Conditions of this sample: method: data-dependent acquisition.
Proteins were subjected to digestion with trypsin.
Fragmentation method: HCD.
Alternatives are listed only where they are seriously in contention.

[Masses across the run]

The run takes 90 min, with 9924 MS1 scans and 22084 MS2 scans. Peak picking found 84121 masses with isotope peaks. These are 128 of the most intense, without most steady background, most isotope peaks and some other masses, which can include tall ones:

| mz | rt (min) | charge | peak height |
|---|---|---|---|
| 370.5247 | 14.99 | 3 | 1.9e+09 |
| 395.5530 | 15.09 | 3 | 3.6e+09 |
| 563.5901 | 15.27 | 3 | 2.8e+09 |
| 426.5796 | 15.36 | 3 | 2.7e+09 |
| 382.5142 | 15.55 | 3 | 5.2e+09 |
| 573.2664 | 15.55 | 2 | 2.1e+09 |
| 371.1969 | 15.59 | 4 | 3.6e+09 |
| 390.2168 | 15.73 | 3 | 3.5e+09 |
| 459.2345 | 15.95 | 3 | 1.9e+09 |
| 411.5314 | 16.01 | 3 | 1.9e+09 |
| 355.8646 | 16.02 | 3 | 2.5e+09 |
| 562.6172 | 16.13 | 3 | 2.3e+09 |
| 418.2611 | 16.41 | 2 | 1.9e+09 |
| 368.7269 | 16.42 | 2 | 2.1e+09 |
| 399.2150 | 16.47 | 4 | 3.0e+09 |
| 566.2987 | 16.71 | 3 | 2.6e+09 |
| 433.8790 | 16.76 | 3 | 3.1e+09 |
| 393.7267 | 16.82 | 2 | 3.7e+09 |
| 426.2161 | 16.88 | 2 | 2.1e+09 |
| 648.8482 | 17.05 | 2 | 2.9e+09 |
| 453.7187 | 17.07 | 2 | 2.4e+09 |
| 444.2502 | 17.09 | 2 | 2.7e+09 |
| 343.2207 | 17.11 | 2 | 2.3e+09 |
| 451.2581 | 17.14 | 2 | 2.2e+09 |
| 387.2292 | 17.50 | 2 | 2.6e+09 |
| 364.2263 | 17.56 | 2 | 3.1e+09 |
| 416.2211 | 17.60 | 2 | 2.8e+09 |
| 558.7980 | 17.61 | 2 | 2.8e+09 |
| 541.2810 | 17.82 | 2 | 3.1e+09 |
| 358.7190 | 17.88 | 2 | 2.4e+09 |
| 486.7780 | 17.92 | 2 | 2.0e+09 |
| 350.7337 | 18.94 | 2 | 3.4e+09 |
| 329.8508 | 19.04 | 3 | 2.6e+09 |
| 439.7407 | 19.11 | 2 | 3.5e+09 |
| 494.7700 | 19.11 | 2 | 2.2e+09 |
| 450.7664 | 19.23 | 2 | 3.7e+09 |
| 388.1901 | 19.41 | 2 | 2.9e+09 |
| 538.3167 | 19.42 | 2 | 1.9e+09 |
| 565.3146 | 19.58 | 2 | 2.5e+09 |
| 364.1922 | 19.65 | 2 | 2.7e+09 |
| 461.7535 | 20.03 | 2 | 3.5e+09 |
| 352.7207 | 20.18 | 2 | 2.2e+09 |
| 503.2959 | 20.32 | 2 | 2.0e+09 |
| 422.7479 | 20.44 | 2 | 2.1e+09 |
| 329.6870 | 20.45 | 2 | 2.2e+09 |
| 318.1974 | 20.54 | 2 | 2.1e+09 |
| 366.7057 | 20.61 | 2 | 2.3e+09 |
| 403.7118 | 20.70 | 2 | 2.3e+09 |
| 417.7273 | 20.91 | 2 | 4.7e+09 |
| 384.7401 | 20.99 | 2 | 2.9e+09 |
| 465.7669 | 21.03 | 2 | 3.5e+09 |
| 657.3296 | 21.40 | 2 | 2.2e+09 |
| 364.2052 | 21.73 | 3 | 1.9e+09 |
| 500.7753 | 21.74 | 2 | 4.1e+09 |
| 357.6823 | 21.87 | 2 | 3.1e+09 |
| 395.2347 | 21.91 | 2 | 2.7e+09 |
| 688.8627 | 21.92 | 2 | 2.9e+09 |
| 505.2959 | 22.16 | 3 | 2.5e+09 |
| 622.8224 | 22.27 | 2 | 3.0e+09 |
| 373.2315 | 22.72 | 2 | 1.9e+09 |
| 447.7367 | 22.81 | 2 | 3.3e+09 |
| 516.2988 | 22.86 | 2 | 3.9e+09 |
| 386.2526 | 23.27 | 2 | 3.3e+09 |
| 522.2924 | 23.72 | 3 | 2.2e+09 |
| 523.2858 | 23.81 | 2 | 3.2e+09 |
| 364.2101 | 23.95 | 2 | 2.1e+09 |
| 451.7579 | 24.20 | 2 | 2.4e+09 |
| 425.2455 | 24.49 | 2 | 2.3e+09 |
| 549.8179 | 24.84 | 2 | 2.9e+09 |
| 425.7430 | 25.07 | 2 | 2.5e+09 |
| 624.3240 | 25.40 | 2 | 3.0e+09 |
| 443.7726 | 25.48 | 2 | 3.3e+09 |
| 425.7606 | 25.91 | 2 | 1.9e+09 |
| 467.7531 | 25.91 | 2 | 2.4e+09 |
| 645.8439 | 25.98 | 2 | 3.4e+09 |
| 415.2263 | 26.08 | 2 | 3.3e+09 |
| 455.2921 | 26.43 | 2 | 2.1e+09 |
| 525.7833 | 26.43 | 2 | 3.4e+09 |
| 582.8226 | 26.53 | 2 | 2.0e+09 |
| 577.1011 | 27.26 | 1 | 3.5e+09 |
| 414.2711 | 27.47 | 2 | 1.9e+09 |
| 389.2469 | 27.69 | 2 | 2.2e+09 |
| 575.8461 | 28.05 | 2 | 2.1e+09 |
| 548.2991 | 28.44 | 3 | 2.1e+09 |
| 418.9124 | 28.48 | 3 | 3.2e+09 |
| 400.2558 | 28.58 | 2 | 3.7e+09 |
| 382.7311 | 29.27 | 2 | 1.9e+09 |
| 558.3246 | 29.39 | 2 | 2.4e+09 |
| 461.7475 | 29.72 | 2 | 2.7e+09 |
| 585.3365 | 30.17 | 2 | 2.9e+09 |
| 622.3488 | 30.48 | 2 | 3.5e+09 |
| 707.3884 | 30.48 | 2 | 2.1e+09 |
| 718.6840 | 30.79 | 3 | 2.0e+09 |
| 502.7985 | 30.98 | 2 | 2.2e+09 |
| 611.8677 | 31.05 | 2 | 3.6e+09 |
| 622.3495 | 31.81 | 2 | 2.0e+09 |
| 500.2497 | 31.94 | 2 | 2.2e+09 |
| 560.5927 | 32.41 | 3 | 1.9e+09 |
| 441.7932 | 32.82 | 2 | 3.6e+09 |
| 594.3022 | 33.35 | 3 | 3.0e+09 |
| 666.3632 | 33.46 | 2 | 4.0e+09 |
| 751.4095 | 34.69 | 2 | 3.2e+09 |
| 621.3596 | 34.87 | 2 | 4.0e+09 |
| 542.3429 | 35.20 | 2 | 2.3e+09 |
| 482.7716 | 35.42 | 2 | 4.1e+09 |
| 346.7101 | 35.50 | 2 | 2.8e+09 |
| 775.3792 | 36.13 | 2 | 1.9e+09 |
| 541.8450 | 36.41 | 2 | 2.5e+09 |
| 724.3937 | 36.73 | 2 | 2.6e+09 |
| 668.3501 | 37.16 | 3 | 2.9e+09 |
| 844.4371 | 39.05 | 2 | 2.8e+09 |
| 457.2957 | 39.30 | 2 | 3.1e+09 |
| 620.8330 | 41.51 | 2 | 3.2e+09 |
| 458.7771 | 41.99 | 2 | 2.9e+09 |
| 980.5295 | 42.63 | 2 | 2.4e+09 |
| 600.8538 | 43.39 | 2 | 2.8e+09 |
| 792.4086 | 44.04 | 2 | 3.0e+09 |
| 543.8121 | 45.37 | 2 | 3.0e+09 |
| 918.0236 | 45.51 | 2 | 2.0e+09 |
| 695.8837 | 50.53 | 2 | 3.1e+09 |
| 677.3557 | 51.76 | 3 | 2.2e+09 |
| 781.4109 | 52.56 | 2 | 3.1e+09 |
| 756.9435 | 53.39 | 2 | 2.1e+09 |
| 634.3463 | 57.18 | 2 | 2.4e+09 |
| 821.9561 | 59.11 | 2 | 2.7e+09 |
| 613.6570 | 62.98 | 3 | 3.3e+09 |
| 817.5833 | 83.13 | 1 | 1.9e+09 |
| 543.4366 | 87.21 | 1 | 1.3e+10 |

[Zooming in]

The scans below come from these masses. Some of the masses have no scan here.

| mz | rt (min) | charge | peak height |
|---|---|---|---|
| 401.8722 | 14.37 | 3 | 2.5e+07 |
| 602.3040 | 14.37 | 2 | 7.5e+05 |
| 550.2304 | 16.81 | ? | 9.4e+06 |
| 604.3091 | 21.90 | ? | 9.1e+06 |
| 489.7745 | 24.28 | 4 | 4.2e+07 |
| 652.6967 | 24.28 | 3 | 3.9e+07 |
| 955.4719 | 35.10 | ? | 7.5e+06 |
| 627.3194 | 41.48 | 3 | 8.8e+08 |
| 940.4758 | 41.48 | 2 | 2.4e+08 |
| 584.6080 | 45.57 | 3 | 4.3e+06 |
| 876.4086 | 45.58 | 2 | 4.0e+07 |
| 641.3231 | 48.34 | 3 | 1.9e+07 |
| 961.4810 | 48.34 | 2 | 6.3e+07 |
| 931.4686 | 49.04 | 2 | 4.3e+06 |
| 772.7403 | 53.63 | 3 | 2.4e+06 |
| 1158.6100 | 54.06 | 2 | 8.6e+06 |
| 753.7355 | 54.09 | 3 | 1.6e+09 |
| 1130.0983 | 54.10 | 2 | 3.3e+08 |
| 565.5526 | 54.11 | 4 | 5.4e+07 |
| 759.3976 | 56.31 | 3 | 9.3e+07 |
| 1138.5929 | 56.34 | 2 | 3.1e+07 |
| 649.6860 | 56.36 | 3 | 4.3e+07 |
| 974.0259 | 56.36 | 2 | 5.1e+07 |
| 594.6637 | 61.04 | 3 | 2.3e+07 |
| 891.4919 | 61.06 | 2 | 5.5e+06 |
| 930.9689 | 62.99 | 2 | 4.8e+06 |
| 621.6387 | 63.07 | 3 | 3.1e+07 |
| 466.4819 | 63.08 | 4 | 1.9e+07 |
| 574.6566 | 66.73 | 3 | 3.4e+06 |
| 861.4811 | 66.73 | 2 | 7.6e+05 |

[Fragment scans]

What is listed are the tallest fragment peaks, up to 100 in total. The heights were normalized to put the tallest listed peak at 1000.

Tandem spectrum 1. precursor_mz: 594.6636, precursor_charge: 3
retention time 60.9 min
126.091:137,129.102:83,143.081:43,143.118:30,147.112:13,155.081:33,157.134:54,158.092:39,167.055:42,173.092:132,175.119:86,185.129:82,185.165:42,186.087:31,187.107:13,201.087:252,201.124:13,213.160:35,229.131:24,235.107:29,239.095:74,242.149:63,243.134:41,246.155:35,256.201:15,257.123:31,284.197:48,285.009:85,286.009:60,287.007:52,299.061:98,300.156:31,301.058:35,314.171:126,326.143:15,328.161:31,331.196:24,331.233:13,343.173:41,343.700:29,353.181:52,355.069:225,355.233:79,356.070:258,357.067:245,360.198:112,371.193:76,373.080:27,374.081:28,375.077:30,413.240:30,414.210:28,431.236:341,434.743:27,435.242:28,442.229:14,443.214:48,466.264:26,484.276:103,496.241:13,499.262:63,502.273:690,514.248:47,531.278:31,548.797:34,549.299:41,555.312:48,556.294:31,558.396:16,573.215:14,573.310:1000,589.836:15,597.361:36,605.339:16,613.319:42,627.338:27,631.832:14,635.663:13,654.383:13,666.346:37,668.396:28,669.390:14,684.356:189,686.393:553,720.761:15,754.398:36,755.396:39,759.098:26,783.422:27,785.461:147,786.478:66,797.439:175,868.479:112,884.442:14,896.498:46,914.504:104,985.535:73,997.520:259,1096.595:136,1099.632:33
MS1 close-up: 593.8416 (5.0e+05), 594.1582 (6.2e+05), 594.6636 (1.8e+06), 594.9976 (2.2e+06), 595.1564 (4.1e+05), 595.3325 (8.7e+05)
Suggested sequence: AELEAK(+42.01)LAEVLAAANAR, 90%
Labelled peaks: 126.091 [Imm-K(ac)-NH3], 143.081 [internal-AA], 143.118 [Imm-K(ac)], 157.134 [internal-LA-CO], 158.092 [y1-NH3], 173.092 [a2], 175.119 [y1], 185.129 [internal-LA], 185.165 [internal-VL-CO], 186.087 [internal-AN], 201.087 [b2], 213.160 [internal-VL], 229.131 [y2-NH3], 242.149 [internal-AK(+42.01)], 243.134 [internal-EL], 246.155 [y2], 256.201 [internal-K(+42.01)L-CO], 257.123 [internal-AAN], 284.197 [internal-K(+42.01)L], 300.156 [internal-AEV], 314.171 [b3], 328.161 [internal-AAAN], 343.173 [y3-NH3], 343.700 [y7++], 353.181 [internal-EAK(+42.01)-H2O], 355.233 [internal-AK(+42.01)L], 360.198 [y3], 371.193 [internal-EAK(+42.01)], 413.240 [internal-LAEV], 414.210 [y4-NH3], 431.236 [y4], 434.743 [b8++], 435.242 [b8++ isotope], 443.214 [b4], 484.276 [internal-LEAK(+42.01)], 496.241 [b5-H2O], 499.262 [b9++], 502.273 [y5], 514.248 [b5], 548.797 [b10++], 549.299 [b10++ isotope], 573.310 [y6], 605.339 [b11++], 666.346 [b6-H2O], 684.356 [b6], 686.393 [y7], 785.461 [y8], 797.439 [b7], 868.479 [b8], 896.498 [y9-H2O], 914.504 [y9], 985.535 [y10], 997.520 [b9], 1096.595 [b10]

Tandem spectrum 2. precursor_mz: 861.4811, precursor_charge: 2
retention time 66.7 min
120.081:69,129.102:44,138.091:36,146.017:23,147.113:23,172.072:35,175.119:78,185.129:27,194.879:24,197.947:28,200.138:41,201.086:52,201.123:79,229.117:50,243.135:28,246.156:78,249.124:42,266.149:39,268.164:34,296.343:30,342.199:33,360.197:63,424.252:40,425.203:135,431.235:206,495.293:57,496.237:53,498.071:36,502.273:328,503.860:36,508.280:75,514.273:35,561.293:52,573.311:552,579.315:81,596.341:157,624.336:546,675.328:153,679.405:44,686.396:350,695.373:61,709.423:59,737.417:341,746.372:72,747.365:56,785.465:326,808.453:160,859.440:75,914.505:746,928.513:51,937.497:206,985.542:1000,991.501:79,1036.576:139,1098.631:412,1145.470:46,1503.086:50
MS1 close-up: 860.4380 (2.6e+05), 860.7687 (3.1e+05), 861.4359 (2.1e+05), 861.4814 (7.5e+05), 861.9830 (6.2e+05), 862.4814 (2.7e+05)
Compared with scan 1, the neutral mass is about 60.02 Da lighter. Shared peaks include that scan's y3, y4, y5, y6, y7, y8, y9 and y10. Shifted by that mass: that scan's b6 to 624.336, b7 to 737.417, b8 to 808.453, b9 to 937.497, b10 to 1036.576.
Suggested sequence: AELE(-18.01)AKLAEVLAAANAR, 85%
Labelled peaks: 175.119 [y1], 185.129 [internal-LA], 200.138 [internal-AK], 201.086 [b2], 201.123 [internal-EV-CO], 229.117 [internal-EV], 243.135 [internal-EL], 246.156 [y2], 342.199 [internal-EVL], 360.197 [y3], 425.203 [b4], 431.235 [y4], 496.237 [b5], 502.273 [y5], 573.311 [y6], 596.341 [a6], 624.336 [b6], 686.396 [y7], 709.423 [a7], 737.417 [b7], 785.465 [y8], 808.453 [b8], 914.505 [y9], 937.497 [b9], 985.542 [y10], 1036.576 [b10], 1098.631 [y11]

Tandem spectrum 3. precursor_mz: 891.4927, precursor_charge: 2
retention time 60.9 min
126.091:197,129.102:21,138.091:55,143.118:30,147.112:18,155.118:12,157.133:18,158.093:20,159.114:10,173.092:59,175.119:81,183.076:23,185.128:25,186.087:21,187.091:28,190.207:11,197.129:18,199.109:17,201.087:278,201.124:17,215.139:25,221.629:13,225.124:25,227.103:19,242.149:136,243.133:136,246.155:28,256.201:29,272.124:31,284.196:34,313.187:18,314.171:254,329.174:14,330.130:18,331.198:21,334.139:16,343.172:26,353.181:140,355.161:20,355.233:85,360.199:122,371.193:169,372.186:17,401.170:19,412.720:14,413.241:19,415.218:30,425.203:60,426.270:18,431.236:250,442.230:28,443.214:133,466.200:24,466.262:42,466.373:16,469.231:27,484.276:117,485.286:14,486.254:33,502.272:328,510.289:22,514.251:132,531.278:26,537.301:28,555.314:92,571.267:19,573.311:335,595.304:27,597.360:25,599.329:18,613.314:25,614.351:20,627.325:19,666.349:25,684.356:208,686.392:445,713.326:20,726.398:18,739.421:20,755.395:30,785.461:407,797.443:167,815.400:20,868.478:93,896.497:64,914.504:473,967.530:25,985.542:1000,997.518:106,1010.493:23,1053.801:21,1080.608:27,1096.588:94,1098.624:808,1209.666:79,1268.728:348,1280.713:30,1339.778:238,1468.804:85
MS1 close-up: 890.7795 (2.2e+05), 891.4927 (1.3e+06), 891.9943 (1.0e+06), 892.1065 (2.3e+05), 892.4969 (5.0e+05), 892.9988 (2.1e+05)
The same neutral mass as scan 1, in a different charge state and at about the same time. Shared peaks include that scan's y3, y4, y5, y6, y7, y8, y9 and y10.
Suggested sequence: AELEAK(+42.01)LAEVLAAANAR, 90%
Labelled peaks: 126.091 [Imm-K(ac)-NH3], 143.118 [Imm-K(ac)], 157.133 [internal-LA-CO], 158.093 [y1-NH3], 173.092 [a2], 175.119 [y1], 183.076 [b2-H2O], 185.128 [internal-LA], 186.087 [internal-AN], 201.087 [b2], 215.139 [internal-EL-CO], 225.124 [internal-EL-H2O], 242.149 [internal-AK(+42.01)], 243.133 [internal-EL], 246.155 [y2], 256.201 [internal-K(+42.01)L-CO], 284.196 [internal-K(+42.01)L], 314.171 [b3], 343.172 [y3-NH3], 353.181 [internal-EAK(+42.01)-H2O], 355.233 [internal-AK(+42.01)L], 360.199 [y3], 371.193 [internal-EAK(+42.01)], 413.241 [internal-LAEV], 415.218 [a4], 425.203 [b4-H2O], 426.270 [internal-AK(+42.01)LA], 431.236 [y4], 443.214 [b4], 484.276 [internal-LEAK(+42.01)], 486.254 [a5], 502.272 [y5], 514.251 [b5], 573.311 [y6], 666.349 [b6-H2O], 684.356 [b6], 686.392 [y7], 726.398 [y14-NH3++], 785.461 [y8], 797.443 [b7], 868.478 [b8], 896.497 [y9-H2O], 914.504 [y9], 967.530 [y10-H2O], 985.542 [y10], 997.518 [b9], 1080.608 [y11-H2O], 1096.588 [b10], 1098.624 [y11], 1209.666 [b11], 1268.728 [y12], 1280.713 [b12], 1339.778 [y13], 1468.804 [y14]

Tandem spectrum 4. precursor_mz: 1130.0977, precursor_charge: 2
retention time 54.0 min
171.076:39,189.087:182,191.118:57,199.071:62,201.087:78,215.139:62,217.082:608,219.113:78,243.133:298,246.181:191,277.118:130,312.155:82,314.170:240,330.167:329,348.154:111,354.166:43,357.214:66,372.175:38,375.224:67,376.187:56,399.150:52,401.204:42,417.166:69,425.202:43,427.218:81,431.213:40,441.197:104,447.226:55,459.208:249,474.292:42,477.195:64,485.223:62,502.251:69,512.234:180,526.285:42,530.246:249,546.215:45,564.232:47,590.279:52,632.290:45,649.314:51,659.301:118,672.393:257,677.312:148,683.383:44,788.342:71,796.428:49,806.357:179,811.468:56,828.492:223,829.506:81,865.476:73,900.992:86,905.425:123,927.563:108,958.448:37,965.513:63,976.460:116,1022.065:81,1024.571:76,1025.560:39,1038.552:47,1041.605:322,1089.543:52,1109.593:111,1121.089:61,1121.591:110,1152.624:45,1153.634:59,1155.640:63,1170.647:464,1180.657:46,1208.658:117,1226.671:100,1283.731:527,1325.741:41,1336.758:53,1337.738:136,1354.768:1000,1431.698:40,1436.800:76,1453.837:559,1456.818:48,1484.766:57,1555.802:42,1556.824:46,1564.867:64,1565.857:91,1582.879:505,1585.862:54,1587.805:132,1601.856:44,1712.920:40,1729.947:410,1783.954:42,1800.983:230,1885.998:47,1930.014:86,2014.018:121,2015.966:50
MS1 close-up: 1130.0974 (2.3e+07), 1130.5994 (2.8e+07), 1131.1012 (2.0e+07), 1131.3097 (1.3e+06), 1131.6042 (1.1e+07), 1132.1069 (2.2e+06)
Suggested sequence: SELEAFEVALENVRPTVEVK, 99%
Labelled peaks: 189.087 [a2], 191.118 [internal-AF-CO], 199.071 [b2-H2O], 201.087 [internal-EA], 215.139 [internal-EL-CO], 217.082 [b2], 219.113 [internal-AF], 243.133 [internal-EL], 246.181 [y2], 277.118 [internal-FE], 312.155 [b3-H2O], 314.170 [internal-LEA], 330.167 [b3], 348.154 [internal-EAF], 354.166 [internal-ELE-H2O], 357.214 [y3-H2O], 372.175 [internal-ELE], 375.224 [y3], 376.187 [internal-FEV], 427.218 [internal-PTVE], 431.213 [a4], 441.197 [b4-H2O], 447.226 [internal-AFEV], 459.208 [b4], 474.292 [y4], 477.195 [internal-EAFE], 502.251 [a5], 512.234 [b5-H2O], 526.285 [internal-PTVEV], 530.246 [b5], 659.301 [b6-H2O], 672.393 [y6], 677.312 [b6], 788.342 [b7-H2O], 806.357 [b7], 811.468 [y7-NH3], 828.492 [y7], 865.476 [y15++], 900.992 [y16++], 905.425 [b8], 927.563 [y8], 958.448 [b9-H2O], 965.513 [y17++], 976.460 [b9], 1022.065 [y18++], 1024.571 [y9-NH3], 1041.605 [y9], 1089.543 [b10], 1121.089 [prec-H2O++], 1121.591 [prec-NH3++], 1170.647 [y10], 1283.731 [y11], 1336.758 [y12-H2O], 1337.738 [y12-NH3], 1354.768 [y12], 1431.698 [b13], 1436.800 [y13-NH3], 1453.837 [y13], 1564.867 [y14-H2O], 1565.857 [y14-NH3], 1582.879 [y14], 1587.805 [b14], 1712.920 [y15-NH3], 1729.947 [y15], 1783.954 [y16-NH3], 1800.983 [y16], 1930.014 [y17], 2014.018 [b18]

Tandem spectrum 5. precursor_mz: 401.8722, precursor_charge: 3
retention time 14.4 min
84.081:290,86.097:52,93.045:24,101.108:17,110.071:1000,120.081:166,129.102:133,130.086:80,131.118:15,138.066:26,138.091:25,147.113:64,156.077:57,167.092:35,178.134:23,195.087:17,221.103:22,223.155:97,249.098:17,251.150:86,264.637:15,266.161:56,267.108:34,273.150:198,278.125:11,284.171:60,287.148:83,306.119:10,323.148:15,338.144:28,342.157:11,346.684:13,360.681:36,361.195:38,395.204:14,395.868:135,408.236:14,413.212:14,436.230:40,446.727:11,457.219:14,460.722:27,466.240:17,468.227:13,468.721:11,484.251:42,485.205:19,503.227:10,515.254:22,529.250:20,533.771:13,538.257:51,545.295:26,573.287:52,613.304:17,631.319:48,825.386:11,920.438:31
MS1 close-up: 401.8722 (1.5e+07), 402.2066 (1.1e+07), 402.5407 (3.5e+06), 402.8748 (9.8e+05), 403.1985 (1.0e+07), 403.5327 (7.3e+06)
Suggested sequence: HLQGHFAEHK, 99%
Labelled peaks: 84.081 [Imm-K-NH3], 86.097 [Imm-L/I], 101.108 [Imm-K], 110.071 [Imm-H], 120.081 [Imm-F], 129.102 [y1-H2O], 130.086 [y1-NH3], 147.113 [y1], 167.092 [internal-GH-CO], 195.087 [internal-GH], 223.155 [a2], 249.098 [internal-EH-H2O], 251.150 [b2], 266.161 [y2-H2O], 267.108 [internal-EH], 284.171 [y2], 287.148 [b5++], 323.148 [internal-QGH], 338.144 [internal-AEH], 342.157 [internal-GHF], 360.681 [b6++], 361.195 [b3-H2O], 395.204 [y3-H2O], 395.868 [prec-H2O+++], 408.236 [a4], 413.212 [y3], 436.230 [b4], 460.722 [b8++], 466.240 [y4-H2O], 468.227 [y8-H2O++], 468.721 [y8-NH3++], 484.251 [y4], 529.250 [b9++], 533.771 [y9++], 545.295 [a5], 573.287 [b5], 613.304 [y5-H2O], 631.319 [y5], 920.438 [b8]

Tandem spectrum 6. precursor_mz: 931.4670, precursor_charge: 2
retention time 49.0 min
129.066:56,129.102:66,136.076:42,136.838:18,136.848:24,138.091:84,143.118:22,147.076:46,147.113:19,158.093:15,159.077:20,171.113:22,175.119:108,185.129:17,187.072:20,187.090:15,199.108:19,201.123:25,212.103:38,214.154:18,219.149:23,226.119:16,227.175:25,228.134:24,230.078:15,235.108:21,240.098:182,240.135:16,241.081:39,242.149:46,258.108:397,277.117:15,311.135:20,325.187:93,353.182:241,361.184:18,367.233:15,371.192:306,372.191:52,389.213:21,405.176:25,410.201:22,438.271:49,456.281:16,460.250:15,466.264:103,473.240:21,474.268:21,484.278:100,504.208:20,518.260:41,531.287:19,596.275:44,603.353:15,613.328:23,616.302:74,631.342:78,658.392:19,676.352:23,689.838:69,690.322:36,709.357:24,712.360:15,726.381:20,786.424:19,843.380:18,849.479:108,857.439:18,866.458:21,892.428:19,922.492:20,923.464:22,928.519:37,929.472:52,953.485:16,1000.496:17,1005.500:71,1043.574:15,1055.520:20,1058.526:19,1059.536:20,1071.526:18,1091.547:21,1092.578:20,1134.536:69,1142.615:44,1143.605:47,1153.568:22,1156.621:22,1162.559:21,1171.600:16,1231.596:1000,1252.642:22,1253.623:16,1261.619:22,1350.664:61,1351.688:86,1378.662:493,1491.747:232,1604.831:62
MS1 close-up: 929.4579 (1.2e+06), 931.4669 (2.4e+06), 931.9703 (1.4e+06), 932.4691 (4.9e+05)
Suggested sequence: EQIIFPEIDYD(-18.01)KVDR, 40% / EQIIFPEID(-18.01)YDKVDR, 40%
The doubt is over which residue is modified.
Labelled peaks, taking the likeliest candidate: 136.076 [Imm-Y], 158.093 [y1-NH3], 175.119 [y1], 214.154 [internal-QI-CO], 226.119 [internal-D(-18.01)K], 227.175 [internal-II], 240.098 [b2-H2O], 241.081 [b2-NH3], 242.149 [internal-QI], 258.108 [b2], 325.187 [internal-D(-18.01)KV], 353.182 [b3-H2O], 371.192 [b3], 372.191 [y3-NH3], 389.213 [y3], 456.281 [a4], 466.264 [b4-H2O], 484.278 [b4], 504.208 [internal-DYD(-18.01)K], 603.353 [a5], 616.302 [y10++], 631.342 [b5], 689.838 [y11++], 857.439 [b7], 1005.500 [y8], 1134.536 [y9], 1231.596 [y10], 1378.662 [y11], 1491.747 [y12], 1604.831 [y13]

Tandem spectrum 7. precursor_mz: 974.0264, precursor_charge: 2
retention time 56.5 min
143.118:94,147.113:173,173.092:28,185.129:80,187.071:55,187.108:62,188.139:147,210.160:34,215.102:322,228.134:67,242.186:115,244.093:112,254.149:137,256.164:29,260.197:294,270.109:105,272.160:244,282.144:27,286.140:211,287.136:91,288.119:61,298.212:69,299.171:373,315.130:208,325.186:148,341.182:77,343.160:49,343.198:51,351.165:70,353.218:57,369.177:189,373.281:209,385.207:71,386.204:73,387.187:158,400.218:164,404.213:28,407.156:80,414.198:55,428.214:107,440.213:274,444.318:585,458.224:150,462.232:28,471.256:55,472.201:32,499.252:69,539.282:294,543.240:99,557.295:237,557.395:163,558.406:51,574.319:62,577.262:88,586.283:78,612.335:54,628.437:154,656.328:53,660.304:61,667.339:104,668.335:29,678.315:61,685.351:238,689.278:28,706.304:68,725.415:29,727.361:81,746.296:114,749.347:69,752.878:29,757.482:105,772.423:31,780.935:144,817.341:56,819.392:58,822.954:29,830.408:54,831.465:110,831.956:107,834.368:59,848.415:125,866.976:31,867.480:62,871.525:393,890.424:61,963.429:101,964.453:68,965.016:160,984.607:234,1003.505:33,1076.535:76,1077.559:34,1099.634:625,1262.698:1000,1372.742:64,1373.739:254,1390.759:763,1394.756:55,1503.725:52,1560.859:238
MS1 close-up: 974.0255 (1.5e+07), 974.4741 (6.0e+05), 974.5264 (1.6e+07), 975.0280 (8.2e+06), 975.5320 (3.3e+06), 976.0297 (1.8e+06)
Suggested sequence: VDATK(+42.01)QYDINEAIALLK, 90%
Labelled peaks: 143.118 [Imm-K(ac)], 147.113 [y1], 173.092 [internal-AT], 185.129 [internal-AI], 187.071 [internal-DA], 187.108 [a2], 215.102 [b2], 228.134 [internal-IN], 242.186 [y2-H2O], 244.093 [internal-NE], 254.149 [internal-TK(+42.01)-H2O], 256.164 [internal-AIA], 260.197 [y2], 270.109 [internal-DAT-H2O], 272.160 [internal-TK(+42.01)], 286.140 [b3], 288.119 [internal-DAT], 298.212 [internal-IAL], 299.171 [internal-K(+42.01)Q], 315.130 [internal-NEA], 325.186 [internal-ATK(+42.01)-H2O], 343.160 [internal-DIN], 343.198 [internal-ATK(+42.01)], 369.177 [b4-H2O], 373.281 [y3], 385.207 [internal-EAIA], 387.187 [b4], 400.218 [internal-TK(+42.01)Q], 407.156 [internal-QYD], 428.214 [internal-INEA], 444.318 [y4], 458.224 [internal-DATK(+42.01)], 462.232 [internal-K(+42.01)QY], 471.256 [internal-ATK(+42.01)Q], 472.201 [internal-DINE], 539.282 [b5-H2O], 557.295 [b5], 577.262 [internal-K(+42.01)QYD], 628.437 [y6], 660.304 [b11++], 667.339 [b6-H2O], 685.351 [b6], 757.482 [y7], 772.423 [y13-NH3++], 780.935 [y13++], 830.408 [b7-H2O], 831.465 [y14++], 848.415 [b7], 866.976 [y15++], 867.480 [y15++ isotope], 871.525 [y8], 965.016 [prec-H2O++], 984.607 [y9], 1099.634 [y10], 1262.698 [y11], 1372.742 [y12-H2O], 1373.739 [y12-NH3], 1390.759 [y12], 1503.725 [b13], 1560.859 [y13]

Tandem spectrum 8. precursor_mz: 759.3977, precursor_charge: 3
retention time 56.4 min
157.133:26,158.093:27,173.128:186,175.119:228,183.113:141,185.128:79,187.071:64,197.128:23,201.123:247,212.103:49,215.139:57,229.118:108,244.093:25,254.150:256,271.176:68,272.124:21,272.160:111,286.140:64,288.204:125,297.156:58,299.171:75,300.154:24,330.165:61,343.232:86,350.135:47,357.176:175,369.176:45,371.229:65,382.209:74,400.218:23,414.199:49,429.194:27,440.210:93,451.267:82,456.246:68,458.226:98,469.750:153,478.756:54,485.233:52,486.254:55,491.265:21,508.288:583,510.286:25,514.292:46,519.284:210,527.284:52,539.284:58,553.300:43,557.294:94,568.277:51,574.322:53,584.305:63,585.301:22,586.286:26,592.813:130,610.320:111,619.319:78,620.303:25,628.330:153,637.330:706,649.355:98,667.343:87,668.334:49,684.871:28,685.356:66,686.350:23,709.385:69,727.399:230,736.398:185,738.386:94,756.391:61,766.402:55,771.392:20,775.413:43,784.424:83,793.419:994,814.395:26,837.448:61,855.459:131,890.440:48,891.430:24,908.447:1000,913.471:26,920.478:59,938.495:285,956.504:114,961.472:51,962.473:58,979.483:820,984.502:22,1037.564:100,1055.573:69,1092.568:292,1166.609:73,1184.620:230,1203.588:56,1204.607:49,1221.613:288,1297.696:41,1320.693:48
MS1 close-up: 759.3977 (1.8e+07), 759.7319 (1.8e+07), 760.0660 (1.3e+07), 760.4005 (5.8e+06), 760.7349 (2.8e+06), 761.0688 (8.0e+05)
Suggested sequence: VTAVDAK(+42.01)GATVELADGVEGYLR, 90%
Labelled peaks: 157.133 [internal-LA-CO], 158.093 [y1-NH3], 173.128 [a2], 175.119 [y1], 183.113 [b2-H2O], 185.128 [internal-LA], 187.071 [internal-DA], 201.123 [b2], 229.118 [internal-VE], 244.093 [internal-ADG], 254.150 [b3-H2O], 271.176 [y2-NH3], 272.124 [internal-DGV], 272.160 [b3], 286.140 [internal-AVD], 288.204 [y2], 299.171 [internal-AK(+42.01)G], 300.154 [internal-LAD], 330.165 [internal-TVE], 343.232 [a4], 350.135 [internal-EGY], 357.176 [internal-DAK(+42.01)], 371.229 [b4], 400.218 [internal-K(+42.01)GAT], 414.199 [internal-DAK(+42.01)G], 451.267 [y3], 456.246 [internal-VDAK(+42.01)], 469.750 [b10-H2O++], 478.756 [b10++], 486.254 [b5], 491.265 [y4-NH3], 508.288 [y4], 519.284 [b11-H2O++], 539.284 [b6-H2O], 557.294 [b6], 592.813 [b12++], 619.319 [y5-H2O], 620.303 [y5-NH3], 637.330 [y5], 649.355 [b13++], 684.871 [b14++], 709.385 [b7-H2O], 727.399 [b7], 736.398 [y6], 766.402 [b8-H2O], 775.413 [y7-H2O], 784.424 [b8], 793.419 [y7], 837.448 [b9-H2O], 855.459 [b9], 890.440 [y8-H2O], 908.447 [y8], 913.471 [b19++], 938.495 [b10-H2O], 956.504 [b10], 961.472 [y9-H2O], 962.473 [y9-H2O isotope], 979.483 [y9], 1037.564 [b11-H2O], 1055.573 [b11], 1092.568 [y10], 1166.609 [b12-H2O], 1184.620 [b12], 1221.613 [y11], 1297.696 [b13]

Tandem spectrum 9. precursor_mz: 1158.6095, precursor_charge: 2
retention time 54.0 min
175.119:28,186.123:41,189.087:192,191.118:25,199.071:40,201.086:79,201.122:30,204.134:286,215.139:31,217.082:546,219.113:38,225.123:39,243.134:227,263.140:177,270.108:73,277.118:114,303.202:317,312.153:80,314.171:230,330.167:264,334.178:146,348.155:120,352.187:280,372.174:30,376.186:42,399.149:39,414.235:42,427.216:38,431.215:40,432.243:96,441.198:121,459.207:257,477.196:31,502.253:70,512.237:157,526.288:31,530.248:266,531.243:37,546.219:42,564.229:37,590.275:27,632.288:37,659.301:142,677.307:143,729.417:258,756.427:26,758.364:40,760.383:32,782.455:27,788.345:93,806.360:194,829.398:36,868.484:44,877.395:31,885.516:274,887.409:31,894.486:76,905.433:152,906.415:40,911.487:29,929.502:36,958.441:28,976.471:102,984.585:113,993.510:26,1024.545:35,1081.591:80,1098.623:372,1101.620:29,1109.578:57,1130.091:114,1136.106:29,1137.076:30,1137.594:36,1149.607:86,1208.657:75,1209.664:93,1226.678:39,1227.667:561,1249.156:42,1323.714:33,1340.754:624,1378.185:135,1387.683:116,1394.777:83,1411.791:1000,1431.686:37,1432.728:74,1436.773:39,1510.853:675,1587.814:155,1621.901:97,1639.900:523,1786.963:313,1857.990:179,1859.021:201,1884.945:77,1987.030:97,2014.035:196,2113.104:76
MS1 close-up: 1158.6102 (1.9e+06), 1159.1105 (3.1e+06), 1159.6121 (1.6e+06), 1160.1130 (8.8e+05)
Suggested sequence: none found

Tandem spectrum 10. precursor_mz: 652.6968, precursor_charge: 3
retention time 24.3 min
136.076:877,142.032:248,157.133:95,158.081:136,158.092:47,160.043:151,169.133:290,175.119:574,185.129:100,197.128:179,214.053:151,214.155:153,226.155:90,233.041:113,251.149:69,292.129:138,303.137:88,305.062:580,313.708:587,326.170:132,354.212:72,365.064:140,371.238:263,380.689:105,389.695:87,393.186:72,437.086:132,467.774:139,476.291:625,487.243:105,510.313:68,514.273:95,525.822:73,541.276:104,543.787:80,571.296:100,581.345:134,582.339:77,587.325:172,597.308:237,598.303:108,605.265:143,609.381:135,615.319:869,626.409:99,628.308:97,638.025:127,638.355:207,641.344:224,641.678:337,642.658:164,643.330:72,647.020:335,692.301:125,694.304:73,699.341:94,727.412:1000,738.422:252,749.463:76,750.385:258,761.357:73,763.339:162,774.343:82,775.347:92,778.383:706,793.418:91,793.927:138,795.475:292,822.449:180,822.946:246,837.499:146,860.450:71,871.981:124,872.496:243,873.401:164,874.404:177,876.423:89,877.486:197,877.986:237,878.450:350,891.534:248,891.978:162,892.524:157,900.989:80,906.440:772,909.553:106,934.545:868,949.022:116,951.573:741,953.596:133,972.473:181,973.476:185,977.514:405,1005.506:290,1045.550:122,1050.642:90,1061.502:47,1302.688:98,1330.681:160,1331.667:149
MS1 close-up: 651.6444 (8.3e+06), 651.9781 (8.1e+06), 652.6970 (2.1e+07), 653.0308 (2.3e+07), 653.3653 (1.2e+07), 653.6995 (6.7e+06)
Suggested sequence: (+57.02)-RVGGSTYQVPVEVRPVR, 85%
Labelled peaks: 136.076 [Imm-Y], 158.092 [y1-NH3], 169.133 [internal-VP-CO], 175.119 [y1], 197.128 [internal-VP], 292.129 [internal-YQ], 313.708 [y5++], 326.170 [internal-PVE], 354.212 [y3-NH3], 371.238 [y3], 380.689 [b7-H2O++], 389.695 [b7++], 467.774 [y8-NH3++], 476.291 [y8++], 510.313 [y4-NH3], 514.273 [b5], 525.822 [y9++], 581.345 [y10-NH3++], 587.325 [a6], 597.308 [b6-H2O], 609.381 [y5-NH3], 615.319 [b6], 626.409 [y5], 647.020 [prec-NH3+++], 738.422 [y6-NH3], 750.385 [a7], 761.357 [b7-NH3], 778.383 [b7], 793.418 [b14++], 793.927 [y14++], 822.449 [y15++], 822.946 [y15++ isotope], 837.499 [y7-NH3], 871.981 [y16++], 878.450 [a8], 906.440 [b8], 934.545 [y8-NH3], 951.573 [y8], 977.514 [a9], 1005.506 [b9], 1050.642 [y9], 1330.681 [b12]

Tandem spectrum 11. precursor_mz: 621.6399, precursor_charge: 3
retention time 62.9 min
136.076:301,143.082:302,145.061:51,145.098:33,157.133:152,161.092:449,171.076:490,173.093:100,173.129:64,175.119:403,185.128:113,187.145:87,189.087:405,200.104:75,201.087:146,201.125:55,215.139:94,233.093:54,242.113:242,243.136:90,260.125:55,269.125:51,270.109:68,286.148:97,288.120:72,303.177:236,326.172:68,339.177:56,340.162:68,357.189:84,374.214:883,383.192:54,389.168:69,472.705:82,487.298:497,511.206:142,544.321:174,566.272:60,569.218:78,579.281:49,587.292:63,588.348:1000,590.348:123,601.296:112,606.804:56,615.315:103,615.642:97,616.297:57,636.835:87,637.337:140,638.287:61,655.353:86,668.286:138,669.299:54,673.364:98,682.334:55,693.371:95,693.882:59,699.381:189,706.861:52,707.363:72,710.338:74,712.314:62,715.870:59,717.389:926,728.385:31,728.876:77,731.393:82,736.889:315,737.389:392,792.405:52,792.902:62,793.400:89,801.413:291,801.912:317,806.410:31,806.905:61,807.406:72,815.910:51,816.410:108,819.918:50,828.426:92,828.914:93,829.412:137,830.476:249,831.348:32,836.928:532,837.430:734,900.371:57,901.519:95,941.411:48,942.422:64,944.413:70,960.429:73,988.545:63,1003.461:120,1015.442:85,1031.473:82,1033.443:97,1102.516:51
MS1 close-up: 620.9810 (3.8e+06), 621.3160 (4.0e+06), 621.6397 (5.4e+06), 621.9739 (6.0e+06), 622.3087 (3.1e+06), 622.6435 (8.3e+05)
Suggested sequence: STAESIVYSALETLAQR with an aluminium ion in place of three protons (+23.958 Da) (unlocalised), 90%
Labelled peaks: 136.076 [Imm-Y], 145.098 [internal-TA-CO], 157.133 [internal-AL-CO], 161.092 [a2], 171.076 [b2-H2O], 173.093 [internal-TA], 173.129 [internal-SI-CO], 175.119 [y1], 185.128 [internal-AL], 187.145 [internal-TL-CO], 189.087 [b2], 200.104 [internal-AQ], 201.125 [internal-SI], 215.139 [internal-TL], 242.113 [b3-H2O], 243.136 [internal-LE], 260.125 [b3], 286.148 [y2-NH3], 303.177 [y2], 357.189 [y3-NH3], 374.214 [y3], 487.298 [y4], 588.348 [y5], 615.642 [prec-H2O+++], 699.381 [y6-H2O], 712.314 [b7], 717.389 [y6], 793.400 [y14-H2O++], 828.914 [y15-H2O++], 829.412 [y15-NH3++], 830.476 [y7], 901.519 [y8], 988.545 [y9], 1015.442 [b10-H2O], 1033.443 [b10]

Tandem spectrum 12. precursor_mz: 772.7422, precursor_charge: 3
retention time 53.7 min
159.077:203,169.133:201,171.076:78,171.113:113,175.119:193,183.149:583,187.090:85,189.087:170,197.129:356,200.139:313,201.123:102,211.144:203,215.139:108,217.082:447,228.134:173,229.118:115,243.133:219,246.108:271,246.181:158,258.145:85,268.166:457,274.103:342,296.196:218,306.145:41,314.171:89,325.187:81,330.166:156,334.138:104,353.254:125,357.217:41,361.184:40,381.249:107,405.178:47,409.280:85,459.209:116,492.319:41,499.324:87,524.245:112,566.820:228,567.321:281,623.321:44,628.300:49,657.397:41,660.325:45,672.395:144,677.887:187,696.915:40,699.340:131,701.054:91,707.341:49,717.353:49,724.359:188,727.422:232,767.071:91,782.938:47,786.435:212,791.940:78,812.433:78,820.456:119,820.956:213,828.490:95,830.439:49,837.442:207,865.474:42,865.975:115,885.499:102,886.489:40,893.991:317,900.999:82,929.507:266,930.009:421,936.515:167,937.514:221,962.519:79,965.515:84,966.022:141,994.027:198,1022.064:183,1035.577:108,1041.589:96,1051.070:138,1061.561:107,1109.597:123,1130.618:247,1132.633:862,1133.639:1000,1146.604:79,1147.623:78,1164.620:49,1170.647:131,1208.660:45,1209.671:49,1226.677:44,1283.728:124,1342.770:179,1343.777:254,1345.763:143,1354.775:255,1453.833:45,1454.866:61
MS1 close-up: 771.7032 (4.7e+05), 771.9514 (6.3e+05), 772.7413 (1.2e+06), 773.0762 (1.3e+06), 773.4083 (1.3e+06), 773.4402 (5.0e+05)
Compared with scan 4, this peptide measures about 57.02 Da heavier. The peaks in common include that scan's y2, y6, y7, y9, y10, y11, y12 and y13. Shifted by that mass, divided by the ion's charge: that scan's y15++ to 893.991, y16++ to 929.507, y17++ to 994.027.
Suggested sequence: SELEAFE(+57.02)VALENVRPTVEVK, 70%
Labelled peaks: 189.087 [a2], 217.082 [b2], 246.181 [y2], 314.171 [internal-LEA], 330.166 [b3], 357.217 [y3-H2O], 405.178 [internal-AFE(+57.02)], 459.209 [b4], 672.395 [y6], 677.887 [y12++], 727.422 [y13++], 767.071 [prec-NH3+++], 820.456 [y14++], 820.956 [y14++ isotope], 828.490 [y7], 893.991 [y15++], 929.507 [y16++], 930.009 [y16++ isotope], 994.027 [y17++], 1041.589 [y9], 1170.647 [y10], 1283.728 [y11], 1354.775 [y12], 1453.833 [y13]

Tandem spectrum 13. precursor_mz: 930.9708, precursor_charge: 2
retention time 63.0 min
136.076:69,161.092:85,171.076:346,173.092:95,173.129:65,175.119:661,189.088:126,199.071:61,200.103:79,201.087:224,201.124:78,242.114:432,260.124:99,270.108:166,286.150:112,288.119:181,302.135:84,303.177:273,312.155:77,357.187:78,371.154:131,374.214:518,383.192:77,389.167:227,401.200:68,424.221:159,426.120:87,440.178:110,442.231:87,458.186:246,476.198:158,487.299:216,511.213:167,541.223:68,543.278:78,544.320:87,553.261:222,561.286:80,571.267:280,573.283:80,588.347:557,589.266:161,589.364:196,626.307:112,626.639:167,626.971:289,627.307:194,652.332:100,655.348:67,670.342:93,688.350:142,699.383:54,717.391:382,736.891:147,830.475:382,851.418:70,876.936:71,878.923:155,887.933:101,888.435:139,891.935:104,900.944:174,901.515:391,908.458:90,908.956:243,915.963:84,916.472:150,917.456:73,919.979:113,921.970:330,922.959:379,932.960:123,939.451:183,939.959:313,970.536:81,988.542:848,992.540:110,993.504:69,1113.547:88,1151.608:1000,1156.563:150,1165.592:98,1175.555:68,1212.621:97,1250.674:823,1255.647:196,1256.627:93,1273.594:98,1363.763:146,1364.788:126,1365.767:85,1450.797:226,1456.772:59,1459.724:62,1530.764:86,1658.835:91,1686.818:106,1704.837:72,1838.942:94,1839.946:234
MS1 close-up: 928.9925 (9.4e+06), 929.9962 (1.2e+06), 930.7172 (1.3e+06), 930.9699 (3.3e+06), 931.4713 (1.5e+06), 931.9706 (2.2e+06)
Against scan 11, the neutral mass is about 1.97 Da lighter. Recurring here: that scan's y2, y3, y4, y5, y6, y7, y8 and y9.
Suggested sequence: STAESIVYSALETLAQR with a sodium ion in place of a proton (+21.982 Da); the site is not settled, 90%
Labelled peaks: 136.076 [Imm-Y], 161.092 [a2], 171.076 [b2-H2O], 173.092 [internal-TA], 173.129 [internal-SI-CO], 175.119 [y1], 189.088 [b2], 200.103 [internal-AQ], 201.124 [internal-SI], 242.114 [b3-H2O], 260.124 [b3], 286.150 [y2-NH3], 303.177 [y2], 357.187 [y3-NH3], 374.214 [y3], 487.299 [y4], 588.347 [y5], 699.383 [y6-H2O], 717.391 [y6], 830.475 [y7], 901.515 [y8], 921.970 [prec-H2O++], 970.536 [y9-H2O], 988.542 [y9], 1151.608 [y10], 1250.674 [y11], 1273.594 [b12], 1363.763 [y12], 1450.797 [y13], 1658.835 [a16], 1686.818 [b16]

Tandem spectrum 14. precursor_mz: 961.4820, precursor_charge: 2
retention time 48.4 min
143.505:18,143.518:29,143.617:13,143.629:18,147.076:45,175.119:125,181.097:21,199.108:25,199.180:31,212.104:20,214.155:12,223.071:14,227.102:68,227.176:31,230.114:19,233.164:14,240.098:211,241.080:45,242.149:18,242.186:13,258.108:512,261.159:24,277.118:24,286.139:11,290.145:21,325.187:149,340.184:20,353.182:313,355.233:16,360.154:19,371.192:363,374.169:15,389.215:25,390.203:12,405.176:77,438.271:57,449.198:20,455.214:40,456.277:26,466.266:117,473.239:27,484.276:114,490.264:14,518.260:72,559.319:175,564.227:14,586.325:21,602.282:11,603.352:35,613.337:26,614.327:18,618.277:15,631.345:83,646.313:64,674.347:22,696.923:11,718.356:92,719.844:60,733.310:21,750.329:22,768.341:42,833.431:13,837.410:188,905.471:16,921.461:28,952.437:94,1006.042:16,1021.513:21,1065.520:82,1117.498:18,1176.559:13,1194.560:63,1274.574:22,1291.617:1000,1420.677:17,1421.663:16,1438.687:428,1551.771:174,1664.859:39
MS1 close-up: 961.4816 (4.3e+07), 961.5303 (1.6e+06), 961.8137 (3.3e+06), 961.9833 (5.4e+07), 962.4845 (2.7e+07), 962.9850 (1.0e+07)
Suggested sequence: EQIIFPEIDYDK(+42.01)VDR, 90%
Labelled peaks: 175.119 [y1], 199.108 [internal-PE-CO], 199.180 [internal-II-CO], 214.155 [internal-QI-CO], 227.102 [internal-PE], 227.176 [internal-II], 230.114 [a2], 233.164 [internal-IF-CO], 240.098 [b2-H2O], 241.080 [b2-NH3], 242.149 [internal-QI], 258.108 [b2], 261.159 [internal-IF], 286.139 [internal-DK(+42.01)], 290.145 [y2], 340.184 [internal-PEI], 353.182 [b3-H2O], 355.233 [internal-QII], 371.192 [b3], 374.169 [internal-FPE], 389.215 [y3], 455.214 [internal-PEID], 466.266 [b4-H2O], 484.276 [b4], 559.319 [y4], 564.227 [internal-DYDK(+42.01)], 603.352 [a5], 613.337 [b5-H2O], 618.277 [internal-PEIDY], 631.345 [b5], 646.313 [y10++], 674.347 [y5], 719.844 [y11++], 837.410 [y6], 952.437 [y7], 1065.520 [y8], 1176.559 [y9-H2O], 1194.560 [y9], 1291.617 [y10], 1420.677 [y11-H2O], 1421.663 [y11-NH3], 1438.687 [y11], 1551.771 [y12], 1664.859 [y13]

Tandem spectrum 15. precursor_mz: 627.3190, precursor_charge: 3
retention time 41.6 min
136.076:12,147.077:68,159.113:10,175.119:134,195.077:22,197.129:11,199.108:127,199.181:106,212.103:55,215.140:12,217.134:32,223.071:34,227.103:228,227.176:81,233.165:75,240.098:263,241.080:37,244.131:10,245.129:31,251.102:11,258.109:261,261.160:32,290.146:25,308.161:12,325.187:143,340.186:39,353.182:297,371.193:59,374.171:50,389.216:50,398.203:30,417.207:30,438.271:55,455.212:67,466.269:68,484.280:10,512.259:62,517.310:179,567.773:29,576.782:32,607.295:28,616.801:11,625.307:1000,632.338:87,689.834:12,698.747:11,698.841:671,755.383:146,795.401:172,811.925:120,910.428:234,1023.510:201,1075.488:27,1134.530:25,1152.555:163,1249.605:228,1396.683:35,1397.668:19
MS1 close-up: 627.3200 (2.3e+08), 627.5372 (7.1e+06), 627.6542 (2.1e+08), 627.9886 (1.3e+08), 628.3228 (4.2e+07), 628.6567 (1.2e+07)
Compared with scan 14, the neutral mass is about 42.01 Da lighter. Shared peaks include that scan's b2, b3, b4, y1, y2 and y3. Moved by the same mass: scan 14's y4 to 517.310, y5 to 632.338, y6 to 795.401, y7 to 910.428, y8 to 1023.510.
Suggested sequence: EQIIFPEIDYDKVDR, 99%
Labelled peaks: 136.076 [Imm-Y], 175.119 [y1], 199.108 [internal-PE-CO], 199.181 [internal-II-CO], 217.134 [internal-FP-CO], 227.103 [internal-PE], 227.176 [internal-II], 233.165 [internal-IF-CO], 240.098 [b2-H2O], 241.080 [b2-NH3], 244.131 [internal-DK], 245.129 [internal-FP], 258.109 [b2], 261.160 [internal-IF], 290.146 [y2], 308.161 [y5-NH3++], 340.186 [internal-PEI], 353.182 [b3-H2O], 371.193 [b3], 374.171 [internal-FPE], 389.216 [y3], 398.203 [y6++], 455.212 [internal-PEID], 466.269 [b4-H2O], 484.280 [b4], 512.259 [y8++], 517.310 [y4], 567.773 [y9-H2O++], 576.782 [y9++], 625.307 [y10++], 632.338 [y5], 689.834 [y11-H2O++], 698.841 [y11++], 755.383 [y12++], 795.401 [y6], 811.925 [y13++], 910.428 [y7], 1023.510 [y8], 1152.555 [y9], 1249.605 [y10], 1396.683 [y11]

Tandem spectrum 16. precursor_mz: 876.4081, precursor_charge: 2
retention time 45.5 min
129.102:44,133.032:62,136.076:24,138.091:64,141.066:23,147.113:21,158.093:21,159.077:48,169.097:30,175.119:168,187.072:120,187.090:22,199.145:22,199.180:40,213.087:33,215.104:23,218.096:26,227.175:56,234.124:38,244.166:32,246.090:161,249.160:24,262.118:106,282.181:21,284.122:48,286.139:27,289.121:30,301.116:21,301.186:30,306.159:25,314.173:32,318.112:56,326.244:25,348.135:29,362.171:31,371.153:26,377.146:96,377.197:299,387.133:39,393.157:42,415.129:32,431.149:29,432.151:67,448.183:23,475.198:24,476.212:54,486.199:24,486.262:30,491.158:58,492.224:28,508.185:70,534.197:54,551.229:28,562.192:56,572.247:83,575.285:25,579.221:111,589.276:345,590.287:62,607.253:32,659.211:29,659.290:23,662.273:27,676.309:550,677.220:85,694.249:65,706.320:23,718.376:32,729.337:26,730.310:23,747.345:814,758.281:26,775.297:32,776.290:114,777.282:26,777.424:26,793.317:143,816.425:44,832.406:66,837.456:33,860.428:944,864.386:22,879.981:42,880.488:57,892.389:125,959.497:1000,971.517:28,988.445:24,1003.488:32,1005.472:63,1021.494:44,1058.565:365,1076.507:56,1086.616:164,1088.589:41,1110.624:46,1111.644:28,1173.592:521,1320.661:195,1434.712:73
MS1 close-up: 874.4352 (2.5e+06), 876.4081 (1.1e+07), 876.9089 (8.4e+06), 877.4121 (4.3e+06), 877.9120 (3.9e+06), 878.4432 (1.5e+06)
Suggested sequence: GEMNFDVVIASPDAMR, 99%
Labelled peaks: 158.093 [y1-NH3], 159.077 [a2], 175.119 [y1], 187.072 [b2], 199.145 [internal-VV], 213.087 [internal-PD], 215.104 [internal-DV], 218.096 [internal-MN-CO], 234.124 [internal-NF-CO], 246.090 [internal-MN], 262.118 [internal-NF], 284.122 [internal-PDA], 306.159 [y2], 314.173 [internal-DVV], 318.112 [b3], 362.171 [internal-FDV], 371.153 [internal-ASPD], 377.146 [internal-NFD], 377.197 [y3], 393.157 [internal-MNF], 415.129 [b4-NH3], 432.151 [b4], 475.198 [y4-NH3], 476.212 [internal-NFDV], 492.224 [y4], 508.185 [internal-MNFD], 551.229 [a5], 562.192 [b5-NH3], 572.247 [y5-NH3], 579.221 [b5], 589.276 [y5], 676.309 [y6], 677.220 [b6-NH3], 694.249 [b6], 729.337 [y7-H2O], 747.345 [y7], 776.290 [b7-NH3], 793.317 [b7], 860.428 [y8], 864.386 [a8], 892.389 [b8], 959.497 [y9], 988.445 [b9-NH3], 1005.472 [b9], 1058.565 [y10], 1076.507 [b10], 1173.592 [y11], 1320.661 [y12], 1434.712 [y13]

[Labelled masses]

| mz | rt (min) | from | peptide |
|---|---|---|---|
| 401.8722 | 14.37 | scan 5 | HLQGHFAEHK |
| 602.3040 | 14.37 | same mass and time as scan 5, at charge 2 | HLQGHFAEHK |
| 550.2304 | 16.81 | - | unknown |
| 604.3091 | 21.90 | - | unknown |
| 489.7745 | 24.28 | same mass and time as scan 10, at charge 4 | (+57.02)-RVGGSTYQVPVEVRPVR |
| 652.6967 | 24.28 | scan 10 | (+57.02)-RVGGSTYQVPVEVRPVR |
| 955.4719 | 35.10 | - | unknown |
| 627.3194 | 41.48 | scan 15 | EQIIFPEIDYDKVDR |
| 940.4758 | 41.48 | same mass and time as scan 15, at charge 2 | EQIIFPEIDYDKVDR |
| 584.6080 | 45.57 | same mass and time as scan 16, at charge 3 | GEMNFDVVIASPDAMR |
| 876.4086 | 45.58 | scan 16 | GEMNFDVVIASPDAMR |
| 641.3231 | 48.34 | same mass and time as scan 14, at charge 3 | EQIIFPEIDYDK(+42.01)VDR |
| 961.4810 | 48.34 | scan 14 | EQIIFPEIDYDK(+42.01)VDR |
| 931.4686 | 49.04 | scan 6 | EQIIFPEIDYD(-18.01)KVDR (only a guess) |
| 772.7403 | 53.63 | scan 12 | SELEAFE(+57.02)VALENVRPTVEVK (uncertain) |
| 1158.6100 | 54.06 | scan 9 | unknown |
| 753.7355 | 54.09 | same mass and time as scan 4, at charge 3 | SELEAFEVALENVRPTVEVK |
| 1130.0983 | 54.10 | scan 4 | SELEAFEVALENVRPTVEVK |
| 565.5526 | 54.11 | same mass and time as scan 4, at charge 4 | SELEAFEVALENVRPTVEVK |
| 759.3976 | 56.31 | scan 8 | VTAVDAK(+42.01)GATVELADGVEGYLR |
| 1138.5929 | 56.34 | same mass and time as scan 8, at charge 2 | VTAVDAK(+42.01)GATVELADGVEGYLR |
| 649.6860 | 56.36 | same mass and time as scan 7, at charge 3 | VDATK(+42.01)QYDINEAIALLK |
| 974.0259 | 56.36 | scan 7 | VDATK(+42.01)QYDINEAIALLK |
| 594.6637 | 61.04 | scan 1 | AELEAK(+42.01)LAEVLAAANAR |
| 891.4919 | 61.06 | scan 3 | AELEAK(+42.01)LAEVLAAANAR |
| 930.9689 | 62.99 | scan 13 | STAESIVYSALETLAQR with a sodium ion in place of a proton (+21.982 Da) (unlocalised) |
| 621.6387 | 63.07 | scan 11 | STAESIVYSALETLAQR with an aluminium ion in place of three protons (+23.958 Da) (unlocalised) |
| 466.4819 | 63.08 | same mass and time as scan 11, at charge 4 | STAESIVYSALETLAQR with an aluminium ion in place of three protons (+23.958 Da) (unlocalised) |
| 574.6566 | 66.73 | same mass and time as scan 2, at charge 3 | AELE(-18.01)AKLAEVLAAANAR |
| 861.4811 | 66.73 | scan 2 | AELE(-18.01)AKLAEVLAAANAR |